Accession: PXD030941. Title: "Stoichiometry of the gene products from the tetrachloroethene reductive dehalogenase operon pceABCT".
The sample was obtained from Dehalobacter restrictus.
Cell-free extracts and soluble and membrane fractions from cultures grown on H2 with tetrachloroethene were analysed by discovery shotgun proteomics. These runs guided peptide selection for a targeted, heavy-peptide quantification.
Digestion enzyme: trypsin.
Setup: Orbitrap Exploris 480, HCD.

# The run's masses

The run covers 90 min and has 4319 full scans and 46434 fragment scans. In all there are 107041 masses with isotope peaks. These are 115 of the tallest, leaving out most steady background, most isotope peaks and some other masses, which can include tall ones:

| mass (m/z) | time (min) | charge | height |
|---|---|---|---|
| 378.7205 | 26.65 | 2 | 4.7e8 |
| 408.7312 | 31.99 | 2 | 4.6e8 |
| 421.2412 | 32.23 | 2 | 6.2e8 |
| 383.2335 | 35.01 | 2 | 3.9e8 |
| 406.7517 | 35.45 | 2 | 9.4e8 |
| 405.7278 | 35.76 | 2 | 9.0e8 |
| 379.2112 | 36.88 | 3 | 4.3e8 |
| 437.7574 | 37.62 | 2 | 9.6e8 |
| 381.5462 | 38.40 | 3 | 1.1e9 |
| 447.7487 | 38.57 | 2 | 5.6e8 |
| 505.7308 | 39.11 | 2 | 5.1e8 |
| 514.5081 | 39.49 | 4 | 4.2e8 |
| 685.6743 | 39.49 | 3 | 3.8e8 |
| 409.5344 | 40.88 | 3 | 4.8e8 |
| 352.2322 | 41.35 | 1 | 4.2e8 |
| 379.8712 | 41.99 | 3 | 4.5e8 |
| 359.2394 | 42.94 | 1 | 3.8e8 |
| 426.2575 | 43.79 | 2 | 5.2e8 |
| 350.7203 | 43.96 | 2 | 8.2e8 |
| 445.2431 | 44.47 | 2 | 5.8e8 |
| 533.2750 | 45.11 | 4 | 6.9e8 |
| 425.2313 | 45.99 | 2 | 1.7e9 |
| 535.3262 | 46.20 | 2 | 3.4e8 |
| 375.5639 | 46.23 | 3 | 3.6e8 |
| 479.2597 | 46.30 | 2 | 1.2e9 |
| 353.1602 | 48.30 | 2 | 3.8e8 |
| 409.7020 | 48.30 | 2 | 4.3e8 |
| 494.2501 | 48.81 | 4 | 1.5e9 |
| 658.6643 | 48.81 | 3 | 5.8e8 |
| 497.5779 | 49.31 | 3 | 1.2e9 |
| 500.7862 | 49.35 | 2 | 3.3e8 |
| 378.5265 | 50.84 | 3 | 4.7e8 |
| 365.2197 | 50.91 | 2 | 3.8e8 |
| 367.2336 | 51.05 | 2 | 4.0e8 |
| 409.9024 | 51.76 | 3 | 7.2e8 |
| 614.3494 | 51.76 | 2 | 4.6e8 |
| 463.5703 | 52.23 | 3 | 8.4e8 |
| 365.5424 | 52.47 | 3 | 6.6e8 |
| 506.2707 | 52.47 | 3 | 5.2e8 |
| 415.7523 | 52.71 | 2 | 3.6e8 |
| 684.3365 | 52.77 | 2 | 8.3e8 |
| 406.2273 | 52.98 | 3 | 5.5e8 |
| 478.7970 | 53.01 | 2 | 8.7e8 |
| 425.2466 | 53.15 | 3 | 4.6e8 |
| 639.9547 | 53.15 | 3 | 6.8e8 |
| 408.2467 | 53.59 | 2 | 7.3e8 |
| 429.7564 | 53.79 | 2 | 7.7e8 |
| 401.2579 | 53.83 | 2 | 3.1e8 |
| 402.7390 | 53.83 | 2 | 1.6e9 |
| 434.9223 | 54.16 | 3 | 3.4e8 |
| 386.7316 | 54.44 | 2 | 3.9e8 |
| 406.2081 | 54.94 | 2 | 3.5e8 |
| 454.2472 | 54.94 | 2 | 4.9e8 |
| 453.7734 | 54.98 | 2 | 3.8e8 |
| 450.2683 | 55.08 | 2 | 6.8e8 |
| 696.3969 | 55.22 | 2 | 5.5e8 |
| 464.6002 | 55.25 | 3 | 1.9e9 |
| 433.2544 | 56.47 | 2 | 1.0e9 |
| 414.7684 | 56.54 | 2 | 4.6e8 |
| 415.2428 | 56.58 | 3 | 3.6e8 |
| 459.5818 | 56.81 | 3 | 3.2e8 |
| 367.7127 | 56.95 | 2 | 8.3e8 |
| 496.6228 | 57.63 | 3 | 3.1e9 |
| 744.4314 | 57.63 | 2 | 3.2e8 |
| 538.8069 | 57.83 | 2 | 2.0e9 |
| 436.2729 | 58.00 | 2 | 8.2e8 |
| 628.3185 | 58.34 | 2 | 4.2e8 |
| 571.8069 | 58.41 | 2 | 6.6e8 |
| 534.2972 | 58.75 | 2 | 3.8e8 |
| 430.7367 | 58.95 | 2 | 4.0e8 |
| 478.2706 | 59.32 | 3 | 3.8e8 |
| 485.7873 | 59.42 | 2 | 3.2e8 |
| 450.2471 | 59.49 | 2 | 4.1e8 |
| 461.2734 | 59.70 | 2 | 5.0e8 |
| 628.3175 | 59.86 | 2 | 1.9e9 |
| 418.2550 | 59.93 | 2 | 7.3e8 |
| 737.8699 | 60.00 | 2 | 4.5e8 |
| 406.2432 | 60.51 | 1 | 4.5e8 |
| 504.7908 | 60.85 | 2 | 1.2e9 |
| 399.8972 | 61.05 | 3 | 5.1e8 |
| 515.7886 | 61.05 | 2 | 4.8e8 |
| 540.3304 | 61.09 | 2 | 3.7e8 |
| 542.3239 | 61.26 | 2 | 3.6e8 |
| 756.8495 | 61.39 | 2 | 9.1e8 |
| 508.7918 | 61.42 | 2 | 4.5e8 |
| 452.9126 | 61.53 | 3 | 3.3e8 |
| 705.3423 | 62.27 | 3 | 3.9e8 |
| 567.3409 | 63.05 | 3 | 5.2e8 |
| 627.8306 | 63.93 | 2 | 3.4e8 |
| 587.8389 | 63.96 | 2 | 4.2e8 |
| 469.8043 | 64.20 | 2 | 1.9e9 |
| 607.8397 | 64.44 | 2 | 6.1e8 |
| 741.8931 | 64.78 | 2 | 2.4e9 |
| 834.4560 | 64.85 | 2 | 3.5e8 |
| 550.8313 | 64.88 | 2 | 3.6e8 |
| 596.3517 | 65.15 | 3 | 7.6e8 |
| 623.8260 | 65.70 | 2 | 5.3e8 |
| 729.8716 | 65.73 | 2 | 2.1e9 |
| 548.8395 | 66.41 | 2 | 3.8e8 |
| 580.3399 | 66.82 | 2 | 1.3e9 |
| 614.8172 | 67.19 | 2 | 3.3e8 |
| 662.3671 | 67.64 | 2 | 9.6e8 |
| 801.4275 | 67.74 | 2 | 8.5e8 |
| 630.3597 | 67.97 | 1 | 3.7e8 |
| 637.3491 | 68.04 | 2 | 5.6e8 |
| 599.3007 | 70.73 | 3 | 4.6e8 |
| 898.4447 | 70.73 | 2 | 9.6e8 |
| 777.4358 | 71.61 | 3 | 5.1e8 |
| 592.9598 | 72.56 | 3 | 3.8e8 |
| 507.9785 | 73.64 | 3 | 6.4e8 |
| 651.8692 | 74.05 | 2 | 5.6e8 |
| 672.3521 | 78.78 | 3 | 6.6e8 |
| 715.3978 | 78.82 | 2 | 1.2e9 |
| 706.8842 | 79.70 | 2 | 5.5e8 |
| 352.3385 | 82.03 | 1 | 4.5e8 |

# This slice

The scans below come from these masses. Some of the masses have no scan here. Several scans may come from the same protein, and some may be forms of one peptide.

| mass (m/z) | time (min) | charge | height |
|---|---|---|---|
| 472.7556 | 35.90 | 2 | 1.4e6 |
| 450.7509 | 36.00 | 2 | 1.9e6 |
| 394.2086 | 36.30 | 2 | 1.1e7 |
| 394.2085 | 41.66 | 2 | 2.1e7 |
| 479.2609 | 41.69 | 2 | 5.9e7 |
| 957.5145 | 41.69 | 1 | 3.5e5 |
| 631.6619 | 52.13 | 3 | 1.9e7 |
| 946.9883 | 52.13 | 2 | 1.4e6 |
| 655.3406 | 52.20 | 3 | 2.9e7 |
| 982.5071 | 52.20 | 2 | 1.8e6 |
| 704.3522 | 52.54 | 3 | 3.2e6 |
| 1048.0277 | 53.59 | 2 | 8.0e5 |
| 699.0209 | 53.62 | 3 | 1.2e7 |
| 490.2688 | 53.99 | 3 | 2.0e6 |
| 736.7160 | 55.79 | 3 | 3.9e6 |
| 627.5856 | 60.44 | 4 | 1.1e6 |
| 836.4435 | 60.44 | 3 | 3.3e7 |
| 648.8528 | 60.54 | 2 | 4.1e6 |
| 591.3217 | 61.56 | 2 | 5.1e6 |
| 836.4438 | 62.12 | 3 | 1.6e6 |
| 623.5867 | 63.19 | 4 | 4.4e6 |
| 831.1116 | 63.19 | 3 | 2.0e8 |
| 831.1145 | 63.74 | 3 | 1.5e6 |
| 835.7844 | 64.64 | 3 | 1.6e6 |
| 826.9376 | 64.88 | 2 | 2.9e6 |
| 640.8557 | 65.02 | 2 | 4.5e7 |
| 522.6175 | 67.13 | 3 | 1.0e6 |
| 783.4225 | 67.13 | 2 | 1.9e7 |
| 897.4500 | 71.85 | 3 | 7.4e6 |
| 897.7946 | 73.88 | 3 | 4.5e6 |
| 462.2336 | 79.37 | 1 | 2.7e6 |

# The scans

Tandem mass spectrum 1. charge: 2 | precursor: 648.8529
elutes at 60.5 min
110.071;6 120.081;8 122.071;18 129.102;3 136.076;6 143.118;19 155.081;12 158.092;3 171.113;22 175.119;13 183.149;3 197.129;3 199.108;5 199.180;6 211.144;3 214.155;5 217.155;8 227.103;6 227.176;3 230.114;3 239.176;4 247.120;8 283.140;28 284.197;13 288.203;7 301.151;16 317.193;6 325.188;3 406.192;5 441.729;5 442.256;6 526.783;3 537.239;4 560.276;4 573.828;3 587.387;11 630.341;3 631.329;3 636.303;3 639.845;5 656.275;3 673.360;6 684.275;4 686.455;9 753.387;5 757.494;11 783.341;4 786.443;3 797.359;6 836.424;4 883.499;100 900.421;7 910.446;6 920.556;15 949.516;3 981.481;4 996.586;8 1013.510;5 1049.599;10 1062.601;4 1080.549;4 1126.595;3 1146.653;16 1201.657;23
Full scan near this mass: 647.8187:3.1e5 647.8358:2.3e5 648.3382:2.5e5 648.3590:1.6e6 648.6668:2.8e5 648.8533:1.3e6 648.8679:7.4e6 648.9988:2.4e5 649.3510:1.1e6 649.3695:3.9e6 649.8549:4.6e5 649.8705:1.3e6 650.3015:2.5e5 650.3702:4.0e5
Best candidate: AVLLM[Oxidation]AGDHGVVV 0.99
Marked peaks: 217.155: y2 +VV, 753.387: y8, 900.421: y9 +M[Oxidation], 1013.510: y10 +L, 1126.595: y11 +L, 171.113: b2 +AV, 284.197: b3 +L, 981.481: b10, 1080.549: b11 +V, 836.424: y9-CH4SO, 949.516: y10-CH4SO, 1062.601: y11-CH4SO, 143.118: a2, 639.845: precursor-H2O++, 110.071: immonium H

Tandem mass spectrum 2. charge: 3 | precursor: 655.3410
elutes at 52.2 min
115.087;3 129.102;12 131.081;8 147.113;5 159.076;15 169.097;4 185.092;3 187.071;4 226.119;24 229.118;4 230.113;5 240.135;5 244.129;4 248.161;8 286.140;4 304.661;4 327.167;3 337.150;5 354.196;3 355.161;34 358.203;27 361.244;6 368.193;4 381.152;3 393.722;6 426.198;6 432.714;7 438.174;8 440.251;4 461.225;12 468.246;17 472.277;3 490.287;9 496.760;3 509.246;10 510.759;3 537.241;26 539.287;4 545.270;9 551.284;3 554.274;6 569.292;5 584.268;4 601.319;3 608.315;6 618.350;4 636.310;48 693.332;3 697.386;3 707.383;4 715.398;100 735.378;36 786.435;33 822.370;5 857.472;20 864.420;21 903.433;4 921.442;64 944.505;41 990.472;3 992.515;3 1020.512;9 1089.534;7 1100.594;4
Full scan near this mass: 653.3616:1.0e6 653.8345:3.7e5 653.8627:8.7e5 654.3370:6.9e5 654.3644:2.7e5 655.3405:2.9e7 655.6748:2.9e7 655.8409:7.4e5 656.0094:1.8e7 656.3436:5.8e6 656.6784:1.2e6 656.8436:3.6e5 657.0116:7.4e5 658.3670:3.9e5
Best candidate: AGDHGVVVEGVSAAPQEITK 0.99
Marked peaks: 147.113: y1 +K, 248.161: y2 +T, 361.244: y3 +I, 490.287: y4 +E, 618.350: y5 +Q, 715.398: y6 +P, 358.203: y6++, 786.435: y7 +A, 393.722: y7++, 857.472: y8 +A, 944.505: y9 +S, 1100.594: y11 +GV, 381.152: b4, 438.174: b5 +G, 537.241: b6 +V, 636.310: b7 +V, 735.378: b8 +V, 368.193: b8++, 864.420: b9 +E, 432.714: b9++, 921.442: b10 +G, 461.225: b10++, 1020.512: b11 +V, 510.759: b11++, 554.274: b12++ +S, 129.102: y1-H2O, 472.277: y4-H2O, 601.319: y5-NH3, 697.386: y6-H2O, 903.433: b10-H2O, 1089.534: b12-H2O, 545.270: b12-H2O++, 509.246: a6, 608.315: a7, 707.383: a8, 992.515: a11, 131.081: internal SA-CO, 159.076: internal SA, 169.097: internal AP, 187.071: internal EG, 226.119: internal PQ, 229.118: internal VE, 230.113: internal SAA, 240.135: internal AAP, 244.129: internal GVS, 286.140: internal VEG, 327.167: internal SAAP, 337.150: internal PQE-H2O, 355.161: internal PQE, 426.198: internal APQE, 468.246: internal PQEI, 569.292: internal PQEIT

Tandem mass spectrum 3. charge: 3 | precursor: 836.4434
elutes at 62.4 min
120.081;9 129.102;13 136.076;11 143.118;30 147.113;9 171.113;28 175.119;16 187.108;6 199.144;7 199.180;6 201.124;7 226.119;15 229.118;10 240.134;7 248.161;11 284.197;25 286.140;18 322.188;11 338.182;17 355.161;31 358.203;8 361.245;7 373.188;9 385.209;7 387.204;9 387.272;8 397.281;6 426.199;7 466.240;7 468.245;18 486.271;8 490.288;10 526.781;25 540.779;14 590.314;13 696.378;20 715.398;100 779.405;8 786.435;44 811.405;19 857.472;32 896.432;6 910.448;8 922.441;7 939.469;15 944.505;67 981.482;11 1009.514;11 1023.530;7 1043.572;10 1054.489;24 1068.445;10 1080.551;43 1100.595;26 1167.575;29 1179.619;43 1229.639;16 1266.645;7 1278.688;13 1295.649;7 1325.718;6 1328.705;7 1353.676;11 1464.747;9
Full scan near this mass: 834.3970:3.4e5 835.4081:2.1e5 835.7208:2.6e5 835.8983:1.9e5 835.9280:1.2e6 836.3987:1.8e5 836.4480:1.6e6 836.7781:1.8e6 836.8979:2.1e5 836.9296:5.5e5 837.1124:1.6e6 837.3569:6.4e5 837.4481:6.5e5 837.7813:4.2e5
Compared with scan 1, this peptide measures about 1210.62 Da heavier. The peaks in common include that scan's b2, b3, b10 and b11.
Best candidate: AVLLM[Oxidation]AGDHGVVVEGVSAAPQEITK 0.99
Marked peaks: 147.113: y1 +K, 248.161: y2 +T, 361.245: y3 +I, 490.288: y4 +E, 715.398: y6 +PQ, 358.203: y6++, 786.435: y7 +A, 857.472: y8 +A, 944.505: y9 +S, 1043.572: y10 +V, 1100.595: y11 +G, 1229.639: y12 +E, 1328.705: y13 +V, 171.113: b2 +AV, 284.197: b3 +L, 397.281: b4 +L, 981.482: b10, 1080.551: b11 +V, 540.779: b11++, 1179.619: b12 +V, 590.314: b12++, 1278.688: b13 +V, 1464.747: b15 +EG, 1009.514: b21++, 129.102: y1-H2O, 385.209: y7-NH3++, 143.118: a2, 187.108: internal VS, 199.144: internal VV, 201.124: internal VE-CO, 226.119: internal PQ, 229.118: internal VE, 240.134: internal AAP, 286.140: internal VEG, 355.161: internal PQE, 426.199: internal APQE, 468.245: internal PQEI

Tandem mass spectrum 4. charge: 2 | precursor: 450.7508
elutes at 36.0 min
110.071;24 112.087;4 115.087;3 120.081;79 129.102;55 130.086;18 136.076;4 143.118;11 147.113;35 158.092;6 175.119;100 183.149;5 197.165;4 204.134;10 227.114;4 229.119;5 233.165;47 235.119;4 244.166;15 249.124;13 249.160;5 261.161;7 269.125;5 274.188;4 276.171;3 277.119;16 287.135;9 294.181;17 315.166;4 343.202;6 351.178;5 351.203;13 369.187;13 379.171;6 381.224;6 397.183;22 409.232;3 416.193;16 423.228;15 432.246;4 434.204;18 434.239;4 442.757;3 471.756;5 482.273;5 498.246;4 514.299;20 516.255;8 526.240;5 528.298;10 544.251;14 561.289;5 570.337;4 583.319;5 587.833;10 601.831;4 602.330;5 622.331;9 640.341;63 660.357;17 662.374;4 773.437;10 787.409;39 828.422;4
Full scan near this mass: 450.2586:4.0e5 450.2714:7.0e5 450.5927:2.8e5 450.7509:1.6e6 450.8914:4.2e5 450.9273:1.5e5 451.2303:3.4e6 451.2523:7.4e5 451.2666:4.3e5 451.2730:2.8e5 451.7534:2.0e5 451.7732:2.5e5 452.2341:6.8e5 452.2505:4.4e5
Best candidate: IFGTTHPK 0.99
Marked peaks: 147.113: y1 +K, 244.166: y2 +P, 381.224: y3 +H, 482.273: y4 +T, 583.319: y5 +T, 640.341: y6 +G, 787.409: y7 +F, 261.161: b2 +IF, 129.102: y1-H2O, 130.086: y1-NH3, 622.331: y6-H2O, 233.165: a2, 397.183: internal GTTH, 110.071: immonium H, 120.081: immonium F

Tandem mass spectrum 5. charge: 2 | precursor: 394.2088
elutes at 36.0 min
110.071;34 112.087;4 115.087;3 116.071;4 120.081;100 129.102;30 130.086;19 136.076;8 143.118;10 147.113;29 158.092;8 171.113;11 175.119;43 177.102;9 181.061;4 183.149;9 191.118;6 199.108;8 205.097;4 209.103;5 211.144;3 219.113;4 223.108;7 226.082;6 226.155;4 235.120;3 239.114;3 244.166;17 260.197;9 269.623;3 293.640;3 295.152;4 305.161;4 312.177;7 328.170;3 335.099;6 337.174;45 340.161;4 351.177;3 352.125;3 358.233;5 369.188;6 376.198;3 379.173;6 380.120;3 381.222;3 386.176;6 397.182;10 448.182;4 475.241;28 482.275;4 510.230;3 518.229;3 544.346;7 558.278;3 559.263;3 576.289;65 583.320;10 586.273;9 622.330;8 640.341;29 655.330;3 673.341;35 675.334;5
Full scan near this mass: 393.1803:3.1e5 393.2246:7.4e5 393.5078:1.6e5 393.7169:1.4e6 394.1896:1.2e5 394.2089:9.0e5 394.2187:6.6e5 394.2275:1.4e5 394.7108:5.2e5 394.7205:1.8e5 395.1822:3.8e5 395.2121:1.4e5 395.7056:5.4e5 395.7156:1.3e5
Against scan 4, this peptide measures about 113.08 Da lighter. Shared peaks include that scan's y1, y2, y3, y4, y5 and y6.
Best candidate: FGTTHPK 0.99
Marked peaks: 147.113: y1 +K, 244.166: y2 +P, 381.222: y3 +H, 482.275: y4 +T, 583.320: y5 +T, 640.341: y6 +G, 205.097: b2 +FG, 129.102: y1-H2O, 130.086: y1-NH3, 226.155: y2-H2O, 622.330: y6-H2O, 177.102: a2, 340.161: internal TTH, 397.182: internal GTTH, 110.071: immonium H, 120.081: immonium F

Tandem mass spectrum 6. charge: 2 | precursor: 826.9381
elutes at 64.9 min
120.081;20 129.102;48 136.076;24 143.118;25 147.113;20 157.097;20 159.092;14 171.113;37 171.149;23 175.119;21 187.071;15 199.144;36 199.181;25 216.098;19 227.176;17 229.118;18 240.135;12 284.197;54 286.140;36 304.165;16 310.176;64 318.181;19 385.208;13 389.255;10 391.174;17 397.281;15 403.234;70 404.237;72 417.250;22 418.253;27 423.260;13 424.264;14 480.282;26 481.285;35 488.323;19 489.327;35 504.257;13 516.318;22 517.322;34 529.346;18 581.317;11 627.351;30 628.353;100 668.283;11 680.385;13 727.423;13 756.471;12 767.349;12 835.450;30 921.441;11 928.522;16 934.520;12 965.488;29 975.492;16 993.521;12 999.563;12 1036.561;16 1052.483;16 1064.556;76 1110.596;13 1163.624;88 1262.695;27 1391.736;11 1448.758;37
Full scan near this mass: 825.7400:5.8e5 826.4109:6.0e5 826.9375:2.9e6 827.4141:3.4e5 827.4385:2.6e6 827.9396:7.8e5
Compared with scan 3, the neutral mass is about 854.45 Da lighter. Recurring here: scan 3's b2, b3 and b4.
Best candidate: AVLLMAGDHGVVVEGVS 0.99
Marked peaks: 171.113: b2 +AV, 284.197: b3 +L, 397.281: b4 +L, 965.488: b10, 1064.556: b11 +V, 1163.624: b12 +V, 1262.695: b13 +V, 1391.736: b14 +E, 1448.758: b15 +G, 143.118: a2, 1036.561: a11, 286.140: internal VEG, 385.208: internal VVEG

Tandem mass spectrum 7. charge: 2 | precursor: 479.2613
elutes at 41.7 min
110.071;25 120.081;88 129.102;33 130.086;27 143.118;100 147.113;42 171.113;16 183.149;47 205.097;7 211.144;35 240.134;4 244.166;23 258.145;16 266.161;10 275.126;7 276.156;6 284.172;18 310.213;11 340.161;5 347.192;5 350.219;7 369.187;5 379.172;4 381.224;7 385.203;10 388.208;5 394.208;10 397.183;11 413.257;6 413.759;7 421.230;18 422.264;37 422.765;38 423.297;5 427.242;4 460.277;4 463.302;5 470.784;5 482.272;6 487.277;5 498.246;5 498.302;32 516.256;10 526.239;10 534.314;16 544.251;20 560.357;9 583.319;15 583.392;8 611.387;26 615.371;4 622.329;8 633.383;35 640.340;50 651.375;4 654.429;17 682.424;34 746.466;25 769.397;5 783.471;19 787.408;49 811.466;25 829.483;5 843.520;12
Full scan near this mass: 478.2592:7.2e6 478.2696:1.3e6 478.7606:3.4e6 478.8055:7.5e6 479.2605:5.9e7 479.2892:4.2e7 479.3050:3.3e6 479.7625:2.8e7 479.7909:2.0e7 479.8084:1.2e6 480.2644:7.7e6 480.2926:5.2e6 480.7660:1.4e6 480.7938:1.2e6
Relative to scan 4, the neutral mass is about 57.02 Da heavier. The peaks in common include that scan's y1, y2, y3, y4, y5, y6 and y7.
Best candidate: GIFGTTHPK 0.99
Marked peaks: 147.113: y1 +K, 244.166: y2 +P, 381.224: y3 +H, 482.272: y4 +T, 583.319: y5 +T, 640.340: y6 +G, 787.408: y7 +F, 394.208: y7++, 171.113: b2 +GI, 129.102: y1-H2O, 130.086: y1-NH3, 622.329: y6-H2O, 769.397: y7-H2O, 385.203: y7-H2O++, 143.118: a2, 205.097: internal FG, 340.161: internal TTH, 397.183: internal GTTH, 110.071: immonium H, 120.081: immonium F

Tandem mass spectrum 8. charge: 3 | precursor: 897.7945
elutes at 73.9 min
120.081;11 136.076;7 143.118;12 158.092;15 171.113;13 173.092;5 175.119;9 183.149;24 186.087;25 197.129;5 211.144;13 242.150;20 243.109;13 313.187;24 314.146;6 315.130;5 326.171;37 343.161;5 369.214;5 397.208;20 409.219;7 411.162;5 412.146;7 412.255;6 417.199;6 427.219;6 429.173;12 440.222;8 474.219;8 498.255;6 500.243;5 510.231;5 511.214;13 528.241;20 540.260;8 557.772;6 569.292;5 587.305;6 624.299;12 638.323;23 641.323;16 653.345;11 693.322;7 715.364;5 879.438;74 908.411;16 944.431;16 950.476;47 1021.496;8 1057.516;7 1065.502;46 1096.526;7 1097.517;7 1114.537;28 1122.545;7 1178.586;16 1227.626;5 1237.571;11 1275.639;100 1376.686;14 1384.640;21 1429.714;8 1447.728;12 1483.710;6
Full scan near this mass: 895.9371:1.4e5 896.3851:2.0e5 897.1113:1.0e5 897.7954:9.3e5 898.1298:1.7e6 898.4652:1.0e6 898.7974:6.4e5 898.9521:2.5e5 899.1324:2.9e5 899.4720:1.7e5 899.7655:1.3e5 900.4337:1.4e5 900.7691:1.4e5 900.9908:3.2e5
Best candidate: NAGADVISTDIGIATP[Oxidation]LDAPELMAYR with an M+1 precursor 0.90
Marked peaks: 175.119: y1 +R, 409.219: y3 +AY, 540.260: y4 +M, 653.345: y5 +L, 879.438: y7 +PE, 440.222: y7++, 950.476: y8 +A, 1065.502: y9 +D, 1178.586: y10 +L, 186.087: b2 +NA, 243.109: b3 +G, 314.146: b4 +A, 429.173: b5 +D, 528.241: b6 +V, 641.323: b7 +I, 944.431: b10 +STD, 1057.516: b11 +I, 1114.537: b12 +G, 1227.626: b13 +I, 411.162: b5-H2O, 412.146: b5-NH3, 510.231: b6-H2O, 511.214: b6-NH3, 624.299: b7-NH3, 1096.526: b12-H2O, 1097.517: b12-NH3, 158.092: a2, 500.243: a6, 143.118: internal IG-CO, 171.113: internal IG, 173.092: internal AT, 242.150: internal GIA, 315.130: internal AGAD, 343.161: internal GADV, 397.208: internal LDAP, 417.199: internal ISTD, 136.076: immonium Y

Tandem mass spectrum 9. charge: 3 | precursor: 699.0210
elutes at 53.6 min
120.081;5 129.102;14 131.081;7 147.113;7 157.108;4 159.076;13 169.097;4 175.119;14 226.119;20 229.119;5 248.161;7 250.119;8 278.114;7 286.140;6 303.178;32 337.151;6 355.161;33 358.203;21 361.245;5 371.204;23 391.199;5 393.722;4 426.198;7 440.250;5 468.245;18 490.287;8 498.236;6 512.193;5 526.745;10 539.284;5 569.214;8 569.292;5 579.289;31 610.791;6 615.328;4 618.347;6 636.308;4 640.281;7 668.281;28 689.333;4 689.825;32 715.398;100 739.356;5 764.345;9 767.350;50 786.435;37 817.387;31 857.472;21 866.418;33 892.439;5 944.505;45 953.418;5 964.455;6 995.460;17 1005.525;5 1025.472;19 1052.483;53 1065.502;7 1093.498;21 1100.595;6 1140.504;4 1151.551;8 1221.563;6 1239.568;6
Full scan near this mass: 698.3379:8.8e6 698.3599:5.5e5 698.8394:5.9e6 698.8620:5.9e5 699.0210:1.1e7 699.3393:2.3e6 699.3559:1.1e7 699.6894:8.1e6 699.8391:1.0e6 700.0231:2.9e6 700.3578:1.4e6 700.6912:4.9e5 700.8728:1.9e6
Against scan 2, the neutral mass is about 131.04 Da heavier. Recurring here: scan 2's y5, y6, y6++, y7, y7++, y8, y9 and y11. Shifted by that mass: scan 2's b4 to 512.193 (b5 here), b5 to 569.214 (b6 here), b6 to 668.281 (b7 here), b7 to 767.350 (b8 here), b8 to 866.418 (b9 here).
Best candidate: MAGDHGVVVEGVSAAPQEITK 0.99
Marked peaks: 147.113: y1 +K, 248.161: y2 +T, 361.245: y3 +I, 490.287: y4 +E, 618.347: y5 +Q, 715.398: y6 +P, 358.203: y6++, 786.435: y7 +A, 393.722: y7++, 857.472: y8 +A, 944.505: y9 +S, 1100.595: y11 +GV, 615.328: y12++ +E, 512.193: b5, 569.214: b6 +G, 668.281: b7 +V, 767.350: b8 +V, 866.418: b9 +V, 995.460: b10 +E, 498.236: b10++, 1052.483: b11 +G, 526.745: b11++, 1151.551: b12 +V, 739.356: b16++, 129.102: y1-H2O, 610.791: b13-H2O++, 131.081: internal SA-CO, 159.076: internal SA, 169.097: internal AP, 226.119: internal PQ, 229.119: internal VE, 286.140: internal VEG, 337.151: internal PQE-H2O, 355.161: internal PQE, 426.198: internal APQE, 468.245: internal PQEI, 569.292: internal PQEIT

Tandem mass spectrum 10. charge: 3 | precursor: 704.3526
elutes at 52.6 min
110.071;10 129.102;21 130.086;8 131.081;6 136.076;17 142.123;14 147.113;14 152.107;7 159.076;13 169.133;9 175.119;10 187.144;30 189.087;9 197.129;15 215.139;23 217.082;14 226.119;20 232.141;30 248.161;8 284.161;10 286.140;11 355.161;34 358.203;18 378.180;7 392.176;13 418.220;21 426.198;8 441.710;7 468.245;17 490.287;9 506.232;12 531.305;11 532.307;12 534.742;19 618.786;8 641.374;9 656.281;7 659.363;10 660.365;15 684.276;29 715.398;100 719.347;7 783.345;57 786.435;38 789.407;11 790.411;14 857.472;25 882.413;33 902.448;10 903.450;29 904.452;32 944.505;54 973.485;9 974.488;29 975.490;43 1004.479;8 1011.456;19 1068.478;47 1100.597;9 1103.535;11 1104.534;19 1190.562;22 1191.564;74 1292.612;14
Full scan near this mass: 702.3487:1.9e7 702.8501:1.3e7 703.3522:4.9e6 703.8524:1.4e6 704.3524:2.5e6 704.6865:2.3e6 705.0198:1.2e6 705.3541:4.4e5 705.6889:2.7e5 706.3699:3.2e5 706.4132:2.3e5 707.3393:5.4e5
Against scan 9, this peptide measures about 15.99 Da heavier. The peaks in common include that scan's y2, y4, y6, y6++, y7, y8, y9 and y11. Shifted by that mass, divided by the ion's charge: scan 9's b7 to 684.276, b8 to 783.345, b9 to 882.413, b10 to 1011.456, b10++ to 506.232.
Best candidate: M[Oxidation]AGDHGVVVEGVSAAPQEITK 0.98
Marked peaks: 147.113: y1 +K, 248.161: y2 +T, 490.287: y4 +EI, 715.398: y6 +PQ, 358.203: y6++, 786.435: y7 +A, 857.472: y8 +A, 944.505: y9 +S, 1100.597: y11 +GV, 684.276: b7, 783.345: b8 +V, 392.176: b8++, 882.413: b9 +V, 441.710: b9++, 1011.456: b10 +E, 506.232: b10++, 1068.478: b11 +G, 534.742: b11++, 129.102: y1-H2O, 130.086: y1-NH3, 719.347: b8-CH4SO, 1004.479: b11-CH4SO, 618.786: b13-H2O++, 656.281: a7, 131.081: internal SA-CO, 159.076: internal SA, 187.144: internal IT-CO, 197.129: internal IT-H2O, 215.139: internal IT, 226.119: internal PQ, 286.140: internal VEG, 355.161: internal PQE, 426.198: internal APQE, 468.245: internal PQEI, 110.071: immonium H

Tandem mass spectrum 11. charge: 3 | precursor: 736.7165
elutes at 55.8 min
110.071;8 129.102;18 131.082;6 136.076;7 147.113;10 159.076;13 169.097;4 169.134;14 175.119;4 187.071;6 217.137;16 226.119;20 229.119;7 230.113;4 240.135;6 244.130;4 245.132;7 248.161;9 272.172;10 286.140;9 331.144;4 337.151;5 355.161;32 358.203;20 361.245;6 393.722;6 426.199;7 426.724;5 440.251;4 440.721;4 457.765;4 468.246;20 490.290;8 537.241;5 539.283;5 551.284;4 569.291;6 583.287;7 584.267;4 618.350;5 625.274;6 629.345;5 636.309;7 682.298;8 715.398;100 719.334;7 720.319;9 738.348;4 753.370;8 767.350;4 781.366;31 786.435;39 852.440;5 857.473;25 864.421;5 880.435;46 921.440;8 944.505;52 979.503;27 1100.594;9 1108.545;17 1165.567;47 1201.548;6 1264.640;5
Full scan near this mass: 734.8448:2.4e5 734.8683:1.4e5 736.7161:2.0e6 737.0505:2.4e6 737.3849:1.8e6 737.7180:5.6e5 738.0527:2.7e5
Relative to scan 9, this peptide measures about 113.09 Da heavier. Recurring here: that scan's y5, y6, y6++, y7, y7++, y8, y9 and y11. Moved by the same mass: scan 9's b5 to 625.274 (b6 here), b6 to 682.298 (b7 here), b7 to 781.366 (b8 here), b8 to 880.435 (b9 here), b9 to 979.503 (b10 here).
Best candidate: LMAGDHGVVVEGVSAAPQEITK 0.99
Marked peaks: 147.113: y1 +K, 248.161: y2 +T, 361.245: y3 +I, 490.290: y4 +E, 618.350: y5 +Q, 715.398: y6 +P, 358.203: y6++, 786.435: y7 +A, 393.722: y7++, 857.473: y8 +A, 944.505: y9 +S, 1100.594: y11 +GV, 245.132: b2 +LM, 625.274: b6, 682.298: b7 +G, 781.366: b8 +V, 880.435: b9 +V, 440.721: b9++, 979.503: b10 +V, 1108.545: b11 +E, 1165.567: b12 +G, 583.287: b12++, 1264.640: b13 +V, 129.102: y1-H2O, 217.137: a2, 753.370: a8, 852.440: a9, 131.082: internal SA-CO, 159.076: internal SA, 169.097: internal AP, 187.071: internal EG, 226.119: internal PQ, 229.119: internal VE, 230.113: internal SAA, 240.135: internal AAP, 244.130: internal GVS, 286.140: internal VEG, 337.151: internal PQE-H2O, 355.161: internal PQE, 426.199: internal APQE, 468.246: internal PQEI, 569.291: internal PQEIT, 110.071: immonium H

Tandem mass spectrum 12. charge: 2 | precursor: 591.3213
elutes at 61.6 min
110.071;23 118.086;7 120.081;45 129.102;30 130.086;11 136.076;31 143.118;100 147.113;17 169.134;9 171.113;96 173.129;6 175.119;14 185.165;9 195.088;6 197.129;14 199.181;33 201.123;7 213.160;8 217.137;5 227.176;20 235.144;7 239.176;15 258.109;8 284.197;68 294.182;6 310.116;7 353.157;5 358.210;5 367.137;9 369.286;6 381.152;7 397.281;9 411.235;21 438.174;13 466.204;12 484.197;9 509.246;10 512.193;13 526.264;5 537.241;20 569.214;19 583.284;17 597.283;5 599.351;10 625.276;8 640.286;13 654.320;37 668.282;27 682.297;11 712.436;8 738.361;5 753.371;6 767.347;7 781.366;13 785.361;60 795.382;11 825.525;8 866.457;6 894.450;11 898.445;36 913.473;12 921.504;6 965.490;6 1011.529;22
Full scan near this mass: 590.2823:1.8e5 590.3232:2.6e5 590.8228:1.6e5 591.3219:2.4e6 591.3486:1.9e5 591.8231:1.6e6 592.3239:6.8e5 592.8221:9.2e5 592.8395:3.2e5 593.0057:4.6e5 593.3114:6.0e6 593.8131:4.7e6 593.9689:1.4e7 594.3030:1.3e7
Against scan 6, the neutral mass is about 471.23 Da lighter. Recurring here: that scan's b2, b3, b4 and b10.
Best candidate: AVLLMAGDHGVV 0.99
Marked peaks: 118.086: y1 +V, 411.235: y4 +HGV, 526.264: y5 +D, 583.284: y6 +G, 654.320: y7 +A, 785.361: y8 +M, 898.445: y9 +L, 1011.529: y10 +L, 171.113: b2 +AV, 284.197: b3 +L, 397.281: b4 +L, 965.490: b10, 767.347: y8-H2O, 143.118: a2, 369.286: a4, 185.165: internal VL-CO, 195.088: internal HG, 199.181: internal LL-CO, 213.160: internal VL, 227.176: internal LL, 310.116: internal GDH, 367.137: internal GDHG, 381.152: internal AGDH, 110.071: immonium H

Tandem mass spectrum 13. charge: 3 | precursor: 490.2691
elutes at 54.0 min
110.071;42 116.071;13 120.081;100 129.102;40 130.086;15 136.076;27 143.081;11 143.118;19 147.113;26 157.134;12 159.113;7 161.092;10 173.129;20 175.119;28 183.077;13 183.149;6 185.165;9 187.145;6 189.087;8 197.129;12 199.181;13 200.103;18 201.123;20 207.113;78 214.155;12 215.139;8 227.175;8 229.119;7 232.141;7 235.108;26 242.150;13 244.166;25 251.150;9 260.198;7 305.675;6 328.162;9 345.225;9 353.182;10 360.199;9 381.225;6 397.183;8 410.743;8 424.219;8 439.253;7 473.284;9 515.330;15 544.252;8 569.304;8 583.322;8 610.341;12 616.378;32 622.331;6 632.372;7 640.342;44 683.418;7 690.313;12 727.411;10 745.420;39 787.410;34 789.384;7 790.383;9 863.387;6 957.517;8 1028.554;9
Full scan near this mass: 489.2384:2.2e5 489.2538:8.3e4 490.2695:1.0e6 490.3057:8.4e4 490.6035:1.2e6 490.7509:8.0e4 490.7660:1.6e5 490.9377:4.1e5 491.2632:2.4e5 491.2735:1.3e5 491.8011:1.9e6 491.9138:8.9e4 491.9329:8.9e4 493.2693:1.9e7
Relative to scan 7, this peptide measures about 511.28 Da heavier. Recurring here: scan 7's y1, y2, y3, y5, y6 and y7.
Best candidate: AQQLAGIFGTTHPK 0.99
Marked peaks: 147.113: y1 +K, 244.166: y2 +P, 381.225: y3 +H, 583.322: y5 +TT, 640.342: y6 +G, 787.410: y7 +F, 957.517: y9 +GI, 1028.554: y10 +A, 200.103: b2 +AQ, 328.162: b3 +Q, 569.304: b6 +LAG, 129.102: y1-H2O, 130.086: y1-NH3, 622.331: y6-H2O, 183.077: b2-NH3, 424.219: b4-NH3, 242.150: internal LAG, 397.183: internal GTTH, 110.071: immonium H, 120.081: immonium F

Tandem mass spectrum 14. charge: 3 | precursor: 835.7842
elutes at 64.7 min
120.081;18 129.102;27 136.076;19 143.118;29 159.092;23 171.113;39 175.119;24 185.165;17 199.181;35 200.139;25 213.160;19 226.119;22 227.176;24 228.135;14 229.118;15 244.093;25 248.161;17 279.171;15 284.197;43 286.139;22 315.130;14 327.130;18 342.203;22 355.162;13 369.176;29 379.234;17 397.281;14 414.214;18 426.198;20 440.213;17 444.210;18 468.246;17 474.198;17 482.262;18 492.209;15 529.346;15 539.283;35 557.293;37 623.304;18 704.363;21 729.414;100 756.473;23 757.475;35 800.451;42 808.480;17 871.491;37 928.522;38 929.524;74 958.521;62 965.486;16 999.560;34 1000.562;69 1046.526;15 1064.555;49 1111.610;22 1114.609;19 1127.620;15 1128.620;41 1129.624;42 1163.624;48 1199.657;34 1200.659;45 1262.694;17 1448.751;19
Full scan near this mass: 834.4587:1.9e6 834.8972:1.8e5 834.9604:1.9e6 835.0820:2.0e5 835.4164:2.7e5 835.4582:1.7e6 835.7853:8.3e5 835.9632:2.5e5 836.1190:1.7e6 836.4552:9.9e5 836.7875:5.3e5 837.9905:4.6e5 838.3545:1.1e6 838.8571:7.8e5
Against scan 3, the neutral mass is about 1.98 Da lighter. The peaks in common include that scan's b2, b3, b4 and y2.
Best candidate: AVLLMAGDHGVVVEGVSAAPQE[Methyl]ITK 0.85
Marked peaks: 248.161: y2 +TK, 729.414: y6, 800.451: y7 +A, 871.491: y8 +A, 958.521: y9 +S, 1114.609: y11 +GV, 171.113: b2 +AV, 284.197: b3 +L, 397.281: b4 +L, 965.486: b10, 1064.555: b11 +V, 1163.624: b12 +V, 1262.694: b13 +V, 1448.751: b15 +EG, 129.102: y1-H2O, 143.118: a2, 244.093: internal AGD, 286.139: internal VEG, 369.176: internal PQE[Methyl], 440.213: internal APQE[Methyl], 482.262: internal PQE[Methyl]I

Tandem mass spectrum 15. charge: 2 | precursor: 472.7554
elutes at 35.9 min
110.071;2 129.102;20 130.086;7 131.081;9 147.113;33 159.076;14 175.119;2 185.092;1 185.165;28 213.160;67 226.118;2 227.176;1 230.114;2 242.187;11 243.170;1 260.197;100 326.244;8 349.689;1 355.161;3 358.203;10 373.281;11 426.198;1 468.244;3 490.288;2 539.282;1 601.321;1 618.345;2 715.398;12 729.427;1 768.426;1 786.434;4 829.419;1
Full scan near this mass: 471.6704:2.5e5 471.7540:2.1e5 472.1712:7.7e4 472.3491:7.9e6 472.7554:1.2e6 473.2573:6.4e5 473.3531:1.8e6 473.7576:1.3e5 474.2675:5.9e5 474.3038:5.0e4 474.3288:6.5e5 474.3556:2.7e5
Compared with scan 2, this peptide measures about 1019.50 Da lighter. Shared peaks include scan 2's y1, y4, y5, y6, y6++ and y7.
Best candidate: SAAPQEITK 0.98
Marked peaks: 147.113: y1 +K, 490.288: y4 +EIT, 618.345: y5 +Q, 715.398: y6 +P, 358.203: y6++, 786.434: y7 +A, 159.076: b2 +SA, 230.114: b3 +A, 129.102: y1-H2O, 130.086: y1-NH3, 601.321: y5-NH3, 349.689: y6-NH3++, 768.426: y7-H2O, 131.081: a2, 355.161: internal PQE, 426.198: internal APQE, 468.244: internal PQEI

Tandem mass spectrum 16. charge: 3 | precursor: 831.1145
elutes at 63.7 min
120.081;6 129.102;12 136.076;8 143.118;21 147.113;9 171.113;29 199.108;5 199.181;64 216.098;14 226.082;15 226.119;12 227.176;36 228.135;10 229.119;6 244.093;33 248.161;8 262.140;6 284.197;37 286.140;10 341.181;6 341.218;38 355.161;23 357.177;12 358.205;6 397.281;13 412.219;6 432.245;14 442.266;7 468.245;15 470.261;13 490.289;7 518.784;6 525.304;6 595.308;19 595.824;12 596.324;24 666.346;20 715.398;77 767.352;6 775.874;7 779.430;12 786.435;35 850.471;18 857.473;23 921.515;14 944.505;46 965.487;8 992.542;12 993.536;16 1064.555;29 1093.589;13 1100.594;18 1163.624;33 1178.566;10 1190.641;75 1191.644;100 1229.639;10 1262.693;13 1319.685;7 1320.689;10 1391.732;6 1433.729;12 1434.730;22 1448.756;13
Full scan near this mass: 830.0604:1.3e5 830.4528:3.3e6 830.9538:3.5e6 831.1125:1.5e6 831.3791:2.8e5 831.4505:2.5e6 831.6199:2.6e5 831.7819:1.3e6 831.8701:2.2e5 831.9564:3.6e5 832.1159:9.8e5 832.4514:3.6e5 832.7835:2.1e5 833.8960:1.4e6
Compared with scan 14, this peptide measures about 14.01 Da lighter. Shared peaks include that scan's b3, b4, b10, b11, b12, b13, b15 and y2. Moved by the same mass: that scan's y6 to 715.398, y7 to 786.435, y8 to 857.473, y9 to 944.505, y11 to 1100.594.
Best candidate: AVLLMAGDHGVVVEGVSAAPQEITK 0.99
Marked peaks: 147.113: y1 +K, 248.161: y2 +T, 490.289: y4 +EI, 715.398: y6 +PQ, 358.205: y6++, 786.435: y7 +A, 857.473: y8 +A, 944.505: y9 +S, 1100.594: y11 +GV, 1229.639: y12 +E, 171.113: b2 +AV, 284.197: b3 +L, 397.281: b4 +L, 965.487: b10, 1064.555: b11 +V, 1163.624: b12 +V, 1262.693: b13 +V, 1391.732: b14 +E, 1448.756: b15 +G, 129.102: y1-H2O, 143.118: a2, 244.093: internal AGD, 286.140: internal VEG, 355.161: internal PQE, 468.245: internal PQEI

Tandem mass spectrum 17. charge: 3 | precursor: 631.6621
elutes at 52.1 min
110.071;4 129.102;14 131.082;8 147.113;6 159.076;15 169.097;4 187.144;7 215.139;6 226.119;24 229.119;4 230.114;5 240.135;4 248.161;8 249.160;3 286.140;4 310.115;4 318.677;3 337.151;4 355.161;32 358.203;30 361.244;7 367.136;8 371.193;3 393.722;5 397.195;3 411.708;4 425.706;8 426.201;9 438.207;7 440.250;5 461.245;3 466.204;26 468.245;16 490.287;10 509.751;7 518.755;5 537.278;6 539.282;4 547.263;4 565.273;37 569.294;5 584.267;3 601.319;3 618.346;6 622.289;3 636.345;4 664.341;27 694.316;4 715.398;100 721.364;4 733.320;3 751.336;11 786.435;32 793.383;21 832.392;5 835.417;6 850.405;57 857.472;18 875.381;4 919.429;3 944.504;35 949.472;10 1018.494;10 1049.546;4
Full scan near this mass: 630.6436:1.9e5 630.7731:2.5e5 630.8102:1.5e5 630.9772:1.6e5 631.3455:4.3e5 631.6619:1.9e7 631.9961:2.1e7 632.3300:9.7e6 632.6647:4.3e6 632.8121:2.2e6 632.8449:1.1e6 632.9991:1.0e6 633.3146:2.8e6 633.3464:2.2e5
Compared with scan 2, this peptide measures about 71.04 Da lighter. Recurring here: scan 2's y4, y5, y6, y6++, y7, y7++, y8 and y9. Moved by the same mass: scan 2's b4 to 310.115 (b3 here), b5 to 367.136 (b4 here), b6 to 466.204 (b5 here), b7 to 565.273 (b6 here), b8 to 664.341 (b7 here).
Best candidate: GDHGVVVEGVSAAPQEITK 0.99
Marked peaks: 147.113: y1 +K, 248.161: y2 +T, 361.244: y3 +I, 490.287: y4 +E, 618.346: y5 +Q, 715.398: y6 +P, 358.203: y6++, 786.435: y7 +A, 393.722: y7++, 857.472: y8 +A, 944.504: y9 +S, 310.115: b3 +GDH, 367.136: b4 +G, 466.204: b5 +V, 565.273: b6 +V, 664.341: b7 +V, 793.383: b8 +E, 397.195: b8++, 850.405: b9 +G, 425.706: b9++, 949.472: b10 +V, 518.755: b11++ +S, 129.102: y1-H2O, 601.319: y5-NH3, 547.263: b6-H2O, 832.392: b9-H2O, 1018.494: b11-H2O, 509.751: b11-H2O++, 438.207: a5, 537.278: a6, 636.345: a7, 131.082: internal SA-CO, 159.076: internal SA, 169.097: internal AP, 187.144: internal IT-CO, 215.139: internal IT, 226.119: internal PQ, 229.119: internal VE, 230.114: internal SAA, 240.135: internal AAP, 286.140: internal VEG, 337.151: internal PQE-H2O, 355.161: internal PQE, 371.193: internal QEI, 426.201: internal APQE, 468.245: internal PQEI, 569.294: internal PQEIT, 110.071: immonium H

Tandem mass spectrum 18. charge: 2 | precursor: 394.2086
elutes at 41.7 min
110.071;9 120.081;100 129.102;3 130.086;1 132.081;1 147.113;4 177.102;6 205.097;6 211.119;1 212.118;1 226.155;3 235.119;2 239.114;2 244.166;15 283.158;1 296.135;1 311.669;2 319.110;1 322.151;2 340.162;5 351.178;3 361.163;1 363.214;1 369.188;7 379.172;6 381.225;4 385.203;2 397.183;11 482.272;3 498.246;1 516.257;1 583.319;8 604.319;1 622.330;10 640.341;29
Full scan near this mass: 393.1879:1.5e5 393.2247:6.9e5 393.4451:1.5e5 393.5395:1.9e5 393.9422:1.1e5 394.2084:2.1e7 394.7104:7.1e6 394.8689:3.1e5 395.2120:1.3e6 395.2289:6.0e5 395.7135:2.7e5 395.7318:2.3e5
Same precursor as scan 5, but 6 min later. Recurring here: scan 5's b2, y1, y2, y3, y4, y5 and y6.
Best candidate: FGTTHPK 0.99
Marked peaks: 147.113: y1 +K, 244.166: y2 +P, 381.225: y3 +H, 482.272: y4 +T, 583.319: y5 +T, 640.341: y6 +G, 205.097: b2 +FG, 129.102: y1-H2O, 130.086: y1-NH3, 226.155: y2-H2O, 363.214: y3-H2O, 283.158: y5-H2O++, 622.330: y6-H2O, 311.669: y6-H2O++, 177.102: a2, 385.203: precursor-H2O++, 211.119: internal TH-CO, 235.119: internal HP, 239.114: internal TH, 322.151: internal TTH-H2O, 340.162: internal TTH, 397.183: internal GTTH, 110.071: immonium H, 120.081: immonium F

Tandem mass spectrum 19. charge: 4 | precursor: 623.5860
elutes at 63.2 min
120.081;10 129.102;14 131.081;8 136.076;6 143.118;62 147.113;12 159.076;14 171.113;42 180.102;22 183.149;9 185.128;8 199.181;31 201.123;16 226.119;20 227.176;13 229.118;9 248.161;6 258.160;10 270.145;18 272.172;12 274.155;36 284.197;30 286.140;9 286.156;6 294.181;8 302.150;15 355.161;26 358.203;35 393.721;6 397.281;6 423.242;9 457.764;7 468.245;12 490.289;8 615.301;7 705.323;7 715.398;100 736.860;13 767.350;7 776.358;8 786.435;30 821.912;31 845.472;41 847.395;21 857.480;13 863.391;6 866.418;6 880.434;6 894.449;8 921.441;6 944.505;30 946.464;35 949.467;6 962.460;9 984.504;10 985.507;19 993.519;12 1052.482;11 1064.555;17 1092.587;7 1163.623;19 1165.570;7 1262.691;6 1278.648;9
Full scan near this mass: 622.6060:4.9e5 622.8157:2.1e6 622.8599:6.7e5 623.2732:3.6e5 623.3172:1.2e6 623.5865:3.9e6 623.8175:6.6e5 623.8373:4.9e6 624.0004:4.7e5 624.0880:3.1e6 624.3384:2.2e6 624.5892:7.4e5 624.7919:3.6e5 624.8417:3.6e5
Same neutral mass as scan 16, in a different charge state. Shared peaks include that scan's y1, y2, y4, y6, y6++, y7, y8 and y9.
Best candidate: AVLLMAGDHGVVVEGVSAAPQEITK 0.99
Marked peaks: 147.113: y1 +K, 248.161: y2 +T, 490.289: y4 +EI, 715.398: y6 +PQ, 358.203: y6++, 786.435: y7 +A, 393.721: y7++, 857.480: y8 +A, 944.505: y9 +S, 171.113: b2 +AV, 284.197: b3 +L, 397.281: b4 +L, 1064.555: b11, 1163.623: b12 +V, 1262.691: b13 +V, 129.102: y1-H2O, 143.118: a2, 286.140: internal VEG, 355.161: internal PQE, 468.245: internal PQEI

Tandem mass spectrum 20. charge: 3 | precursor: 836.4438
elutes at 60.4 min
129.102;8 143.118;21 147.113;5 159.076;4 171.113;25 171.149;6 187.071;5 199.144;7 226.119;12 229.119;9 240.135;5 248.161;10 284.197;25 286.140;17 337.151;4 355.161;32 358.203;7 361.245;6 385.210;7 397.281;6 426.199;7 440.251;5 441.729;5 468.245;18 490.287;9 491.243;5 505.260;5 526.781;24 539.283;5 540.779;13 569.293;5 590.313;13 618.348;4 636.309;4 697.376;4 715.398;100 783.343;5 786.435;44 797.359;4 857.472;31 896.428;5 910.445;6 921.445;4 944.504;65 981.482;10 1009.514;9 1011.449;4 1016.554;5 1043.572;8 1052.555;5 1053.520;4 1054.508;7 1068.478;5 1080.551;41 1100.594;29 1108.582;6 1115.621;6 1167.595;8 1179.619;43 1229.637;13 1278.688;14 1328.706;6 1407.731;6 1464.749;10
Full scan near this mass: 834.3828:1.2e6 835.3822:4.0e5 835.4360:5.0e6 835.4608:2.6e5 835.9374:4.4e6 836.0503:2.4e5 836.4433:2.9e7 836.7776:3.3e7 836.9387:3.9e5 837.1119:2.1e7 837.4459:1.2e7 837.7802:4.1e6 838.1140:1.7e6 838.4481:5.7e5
The same precursor as scan 3, but 2 min earlier. Shared peaks include scan 3's y6++, y7, y8, y9, y10, y11, y12 and y13.
Best candidate: AVLLM[Oxidation]AGDHGVVVEGVSAAPQEITK 0.99
Marked peaks: 147.113: y1 +K, 248.161: y2 +T, 361.245: y3 +I, 490.287: y4 +E, 618.348: y5 +Q, 715.398: y6 +P, 358.203: y6++, 786.435: y7 +A, 857.472: y8 +A, 944.504: y9 +S, 1043.572: y10 +V, 1100.594: y11 +G, 1229.637: y12 +E, 1328.706: y13 +V, 171.113: b2 +AV, 284.197: b3 +L, 397.281: b4 +L, 981.482: b10, 491.243: b10++, 1080.551: b11 +V, 540.779: b11++, 1179.619: b12 +V, 590.313: b12++, 1278.688: b13 +V, 1407.731: b14 +E, 1464.749: b15 +G, 1009.514: b21++, 129.102: y1-H2O, 385.210: y7-NH3++, 1016.554: b11-CH4SO, 1115.621: b12-CH4SO, 143.118: a2, 1052.555: a11, 159.076: internal SA, 171.149: internal VV-CO, 187.071: internal EG, 199.144: internal VV, 226.119: internal PQ, 229.119: internal VE, 240.135: internal AAP, 286.140: internal VEG, 337.151: internal PQE-H2O, 355.161: internal PQE, 426.199: internal APQE, 468.245: internal PQEI, 569.293: internal PQEIT

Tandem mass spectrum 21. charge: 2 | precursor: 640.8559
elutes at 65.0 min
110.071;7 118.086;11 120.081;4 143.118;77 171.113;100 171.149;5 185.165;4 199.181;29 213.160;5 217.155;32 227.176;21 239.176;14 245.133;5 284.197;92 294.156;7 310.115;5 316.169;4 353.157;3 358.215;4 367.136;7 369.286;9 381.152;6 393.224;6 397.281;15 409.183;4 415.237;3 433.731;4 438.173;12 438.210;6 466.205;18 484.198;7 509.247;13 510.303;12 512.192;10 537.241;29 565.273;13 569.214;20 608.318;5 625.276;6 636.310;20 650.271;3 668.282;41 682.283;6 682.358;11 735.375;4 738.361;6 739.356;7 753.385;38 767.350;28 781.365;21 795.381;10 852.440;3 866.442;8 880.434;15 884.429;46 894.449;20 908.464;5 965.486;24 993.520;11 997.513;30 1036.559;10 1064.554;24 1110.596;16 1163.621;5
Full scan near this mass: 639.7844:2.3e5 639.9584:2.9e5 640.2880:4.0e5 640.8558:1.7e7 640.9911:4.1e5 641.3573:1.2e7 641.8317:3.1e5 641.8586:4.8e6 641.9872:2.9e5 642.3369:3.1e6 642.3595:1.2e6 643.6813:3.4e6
Against scan 1, the neutral mass is about 15.99 Da lighter. The peaks in common include scan 1's b2, b3, y2 and y8. Shifted by that mass: that scan's b10 to 965.486, b11 to 1064.554, y9 to 884.429, y10 to 997.513, y11 to 1110.596.
Best candidate: AVLLMAGDHGVVV 0.99
Marked peaks: 118.086: y1 +V, 217.155: y2 +V, 510.303: y5 +HGV, 682.358: y7 +GD, 753.385: y8 +A, 884.429: y9 +M, 997.513: y10 +L, 1110.596: y11 +L, 171.113: b2 +AV, 284.197: b3 +L, 397.281: b4 +L, 908.464: b9, 965.486: b10 +G, 1064.554: b11 +V, 1163.621: b12 +V, 735.375: y8-H2O, 143.118: a2, 369.286: a4, 1036.559: a11, 185.165: internal VL-CO, 199.181: internal LL-CO, 213.160: internal VL, 227.176: internal LL, 245.133: internal LM, 294.156: internal HGV, 310.115: internal GDH, 316.169: internal LMA, 358.215: internal LLM, 367.136: internal GDHG, 381.152: internal AGDH, 393.224: internal HGVV, 409.183: internal DHGV, 110.071: immonium H

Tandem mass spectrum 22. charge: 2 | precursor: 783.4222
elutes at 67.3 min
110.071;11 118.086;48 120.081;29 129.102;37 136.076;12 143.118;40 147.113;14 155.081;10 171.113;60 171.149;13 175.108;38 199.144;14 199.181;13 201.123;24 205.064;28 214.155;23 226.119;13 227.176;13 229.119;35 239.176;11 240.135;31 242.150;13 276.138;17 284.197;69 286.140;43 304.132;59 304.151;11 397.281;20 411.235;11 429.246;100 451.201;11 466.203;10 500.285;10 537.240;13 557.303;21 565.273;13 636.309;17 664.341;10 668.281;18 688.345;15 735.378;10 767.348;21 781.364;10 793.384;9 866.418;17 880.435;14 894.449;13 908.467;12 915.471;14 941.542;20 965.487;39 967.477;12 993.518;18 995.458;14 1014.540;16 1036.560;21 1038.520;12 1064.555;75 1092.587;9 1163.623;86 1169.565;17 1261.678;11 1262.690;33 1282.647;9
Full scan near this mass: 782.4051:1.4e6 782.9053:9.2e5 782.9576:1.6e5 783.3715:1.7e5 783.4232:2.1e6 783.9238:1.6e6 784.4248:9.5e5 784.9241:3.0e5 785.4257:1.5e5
Against scan 6, this peptide measures about 87.03 Da lighter. Recurring here: that scan's b2, b3, b4, b10, b11, b12 and b13.
Best candidate: AVLLMAGDHGVVVEGV 0.99
Marked peaks: 118.086: y1 +V, 175.108: y2 +G, 304.151: y3 +E, 967.477: y10, 1038.520: y11 +A, 1169.565: y12 +M, 1282.647: y13 +L, 171.113: b2 +AV, 284.197: b3 +L, 397.281: b4 +L, 908.467: b9, 965.487: b10 +G, 1064.555: b11 +V, 1163.623: b12 +V, 1262.690: b13 +V, 286.140: y3-H2O, 143.118: a2, 1036.560: a11, 171.149: internal VV-CO, 199.144: internal VV, 199.181: internal LL-CO, 201.123: internal VE-CO, 227.176: internal LL, 229.119: internal VE, 110.071: immonium H

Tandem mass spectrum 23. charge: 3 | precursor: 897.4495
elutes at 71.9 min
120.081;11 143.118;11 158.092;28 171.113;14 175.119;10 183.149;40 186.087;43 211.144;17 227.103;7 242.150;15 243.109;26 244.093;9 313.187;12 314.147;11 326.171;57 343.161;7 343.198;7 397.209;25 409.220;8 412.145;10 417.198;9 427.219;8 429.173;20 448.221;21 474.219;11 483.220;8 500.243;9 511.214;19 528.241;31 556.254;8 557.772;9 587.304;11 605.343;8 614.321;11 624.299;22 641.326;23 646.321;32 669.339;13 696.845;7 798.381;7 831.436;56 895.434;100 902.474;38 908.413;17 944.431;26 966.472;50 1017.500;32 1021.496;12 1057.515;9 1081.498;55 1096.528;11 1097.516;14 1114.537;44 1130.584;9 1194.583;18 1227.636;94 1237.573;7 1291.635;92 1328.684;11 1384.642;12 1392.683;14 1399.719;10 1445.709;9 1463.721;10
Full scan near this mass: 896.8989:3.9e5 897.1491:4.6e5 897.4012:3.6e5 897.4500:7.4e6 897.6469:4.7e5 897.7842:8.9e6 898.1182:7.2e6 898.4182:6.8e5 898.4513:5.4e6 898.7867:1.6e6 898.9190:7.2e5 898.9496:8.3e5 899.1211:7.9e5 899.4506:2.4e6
Best candidate: NAGADVISTDIGIATPLDAPELM[Oxidation]AYR 0.99
Marked peaks: 175.119: y1 +R, 409.220: y3 +AY, 556.254: y4 +M[Oxidation], 669.339: y5 +L, 798.381: y6 +E, 895.434: y7 +P, 448.221: y7++, 966.472: y8 +A, 1081.498: y9 +D, 1194.583: y10 +L, 1291.635: y11 +P, 646.321: y11++, 1392.683: y12 +T, 696.845: y12++, 1463.721: y13 +A, 186.087: b2 +NA, 243.109: b3 +G, 314.147: b4 +A, 429.173: b5 +D, 528.241: b6 +V, 641.326: b7 +I, 944.431: b10 +STD, 1057.515: b11 +I, 1114.537: b12 +G, 605.343: y5-CH4SO, 831.436: y7-CH4SO, 902.474: y8-CH4SO, 1017.500: y9-CH4SO, 1130.584: y10-CH4SO, 1227.636: y11-CH4SO, 614.321: y11-CH4SO++, 1328.684: y12-CH4SO, 1399.719: y13-CH4SO, 1445.709: y13-H2O, 412.145: b5-NH3, 511.214: b6-NH3, 624.299: b7-NH3, 1096.528: b12-H2O, 1097.516: b12-NH3, 158.092: a2, 500.243: a6, 143.118: internal IG-CO, 171.113: internal IG, 183.149: internal PL-CO, 211.144: internal PL, 227.103: internal PE, 242.150: internal GIA, 244.093: internal GAD, 326.171: internal PLD, 343.161: internal GADV, 343.198: internal GIAT, 397.209: internal PLDA, 417.198: internal ISTD, 427.219: internal TPLD

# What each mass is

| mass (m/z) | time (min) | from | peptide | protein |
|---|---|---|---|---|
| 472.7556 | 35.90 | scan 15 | SAAPQEITK | cobT |
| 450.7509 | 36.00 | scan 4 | IFGTTHPK | cobT |
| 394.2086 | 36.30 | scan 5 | FGTTHPK | cobT |
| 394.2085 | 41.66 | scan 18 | FGTTHPK | cobT |
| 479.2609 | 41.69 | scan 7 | GIFGTTHPK | cobT |
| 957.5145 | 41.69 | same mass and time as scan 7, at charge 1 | GIFGTTHPK | cobT |
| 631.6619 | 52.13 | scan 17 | GDHGVVVEGVSAAPQEITK | cobT |
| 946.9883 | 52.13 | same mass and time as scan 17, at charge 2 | GDHGVVVEGVSAAPQEITK | cobT |
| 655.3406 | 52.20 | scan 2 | AGDHGVVVEGVSAAPQEITK | cobT |
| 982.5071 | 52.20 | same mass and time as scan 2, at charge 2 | AGDHGVVVEGVSAAPQEITK | cobT |
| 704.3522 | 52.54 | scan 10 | M[Oxidation]AGDHGVVVEGVSAAPQEITK | cobT |
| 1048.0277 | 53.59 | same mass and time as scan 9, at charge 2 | MAGDHGVVVEGVSAAPQEITK | cobT |
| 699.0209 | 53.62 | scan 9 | MAGDHGVVVEGVSAAPQEITK | cobT |
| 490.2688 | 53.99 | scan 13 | AQQLAGIFGTTHPK | cobT |
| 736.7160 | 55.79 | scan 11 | LMAGDHGVVVEGVSAAPQEITK | cobT |
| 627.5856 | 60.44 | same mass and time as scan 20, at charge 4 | AVLLM[Oxidation]AGDHGVVVEGVSAAPQEITK | cobT |
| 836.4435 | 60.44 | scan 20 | AVLLM[Oxidation]AGDHGVVVEGVSAAPQEITK | cobT |
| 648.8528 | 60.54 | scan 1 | AVLLM[Oxidation]AGDHGVVV | cobT |
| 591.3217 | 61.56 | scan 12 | AVLLMAGDHGVV | cobT |
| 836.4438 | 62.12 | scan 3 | AVLLM[Oxidation]AGDHGVVVEGVSAAPQEITK | cobT |
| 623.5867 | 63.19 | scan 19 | AVLLMAGDHGVVVEGVSAAPQEITK | cobT |
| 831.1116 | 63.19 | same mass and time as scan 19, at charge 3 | AVLLMAGDHGVVVEGVSAAPQEITK | cobT |
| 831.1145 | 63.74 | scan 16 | AVLLMAGDHGVVVEGVSAAPQEITK | cobT |
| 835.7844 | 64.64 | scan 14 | AVLLMAGDHGVVVEGVSAAPQE[Methyl]ITK | cobT |
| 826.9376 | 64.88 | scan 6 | AVLLMAGDHGVVVEGVS | cobT |
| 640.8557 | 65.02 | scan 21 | AVLLMAGDHGVVV | cobT |
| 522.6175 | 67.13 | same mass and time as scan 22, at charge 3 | AVLLMAGDHGVVVEGV | cobT |
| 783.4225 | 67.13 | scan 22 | AVLLMAGDHGVVVEGV | cobT |
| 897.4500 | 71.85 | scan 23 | NAGADVISTDIGIATPLDAPELM[Oxidation]AYR | cobT |
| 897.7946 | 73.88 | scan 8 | NAGADVISTDIGIATP[Oxidation]LDAPELMAYR with an M+1 precursor | cobT |
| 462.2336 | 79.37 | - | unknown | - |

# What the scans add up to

- Scans 1, 2, 3, 4, 5, 6, 7, 8, 9, 10, 11, 12, 13, 14, 15, 16, 17, 18, 19, 20, 21, 22 and 23: 15 peptides of Nicotinate-nucleotide--dimethylbenzimidazole phosphoribosyltransferase (cobT, A0A857DIK5). These scans cover residues 64-77, 82-106 and 125-150 of its 372 residues.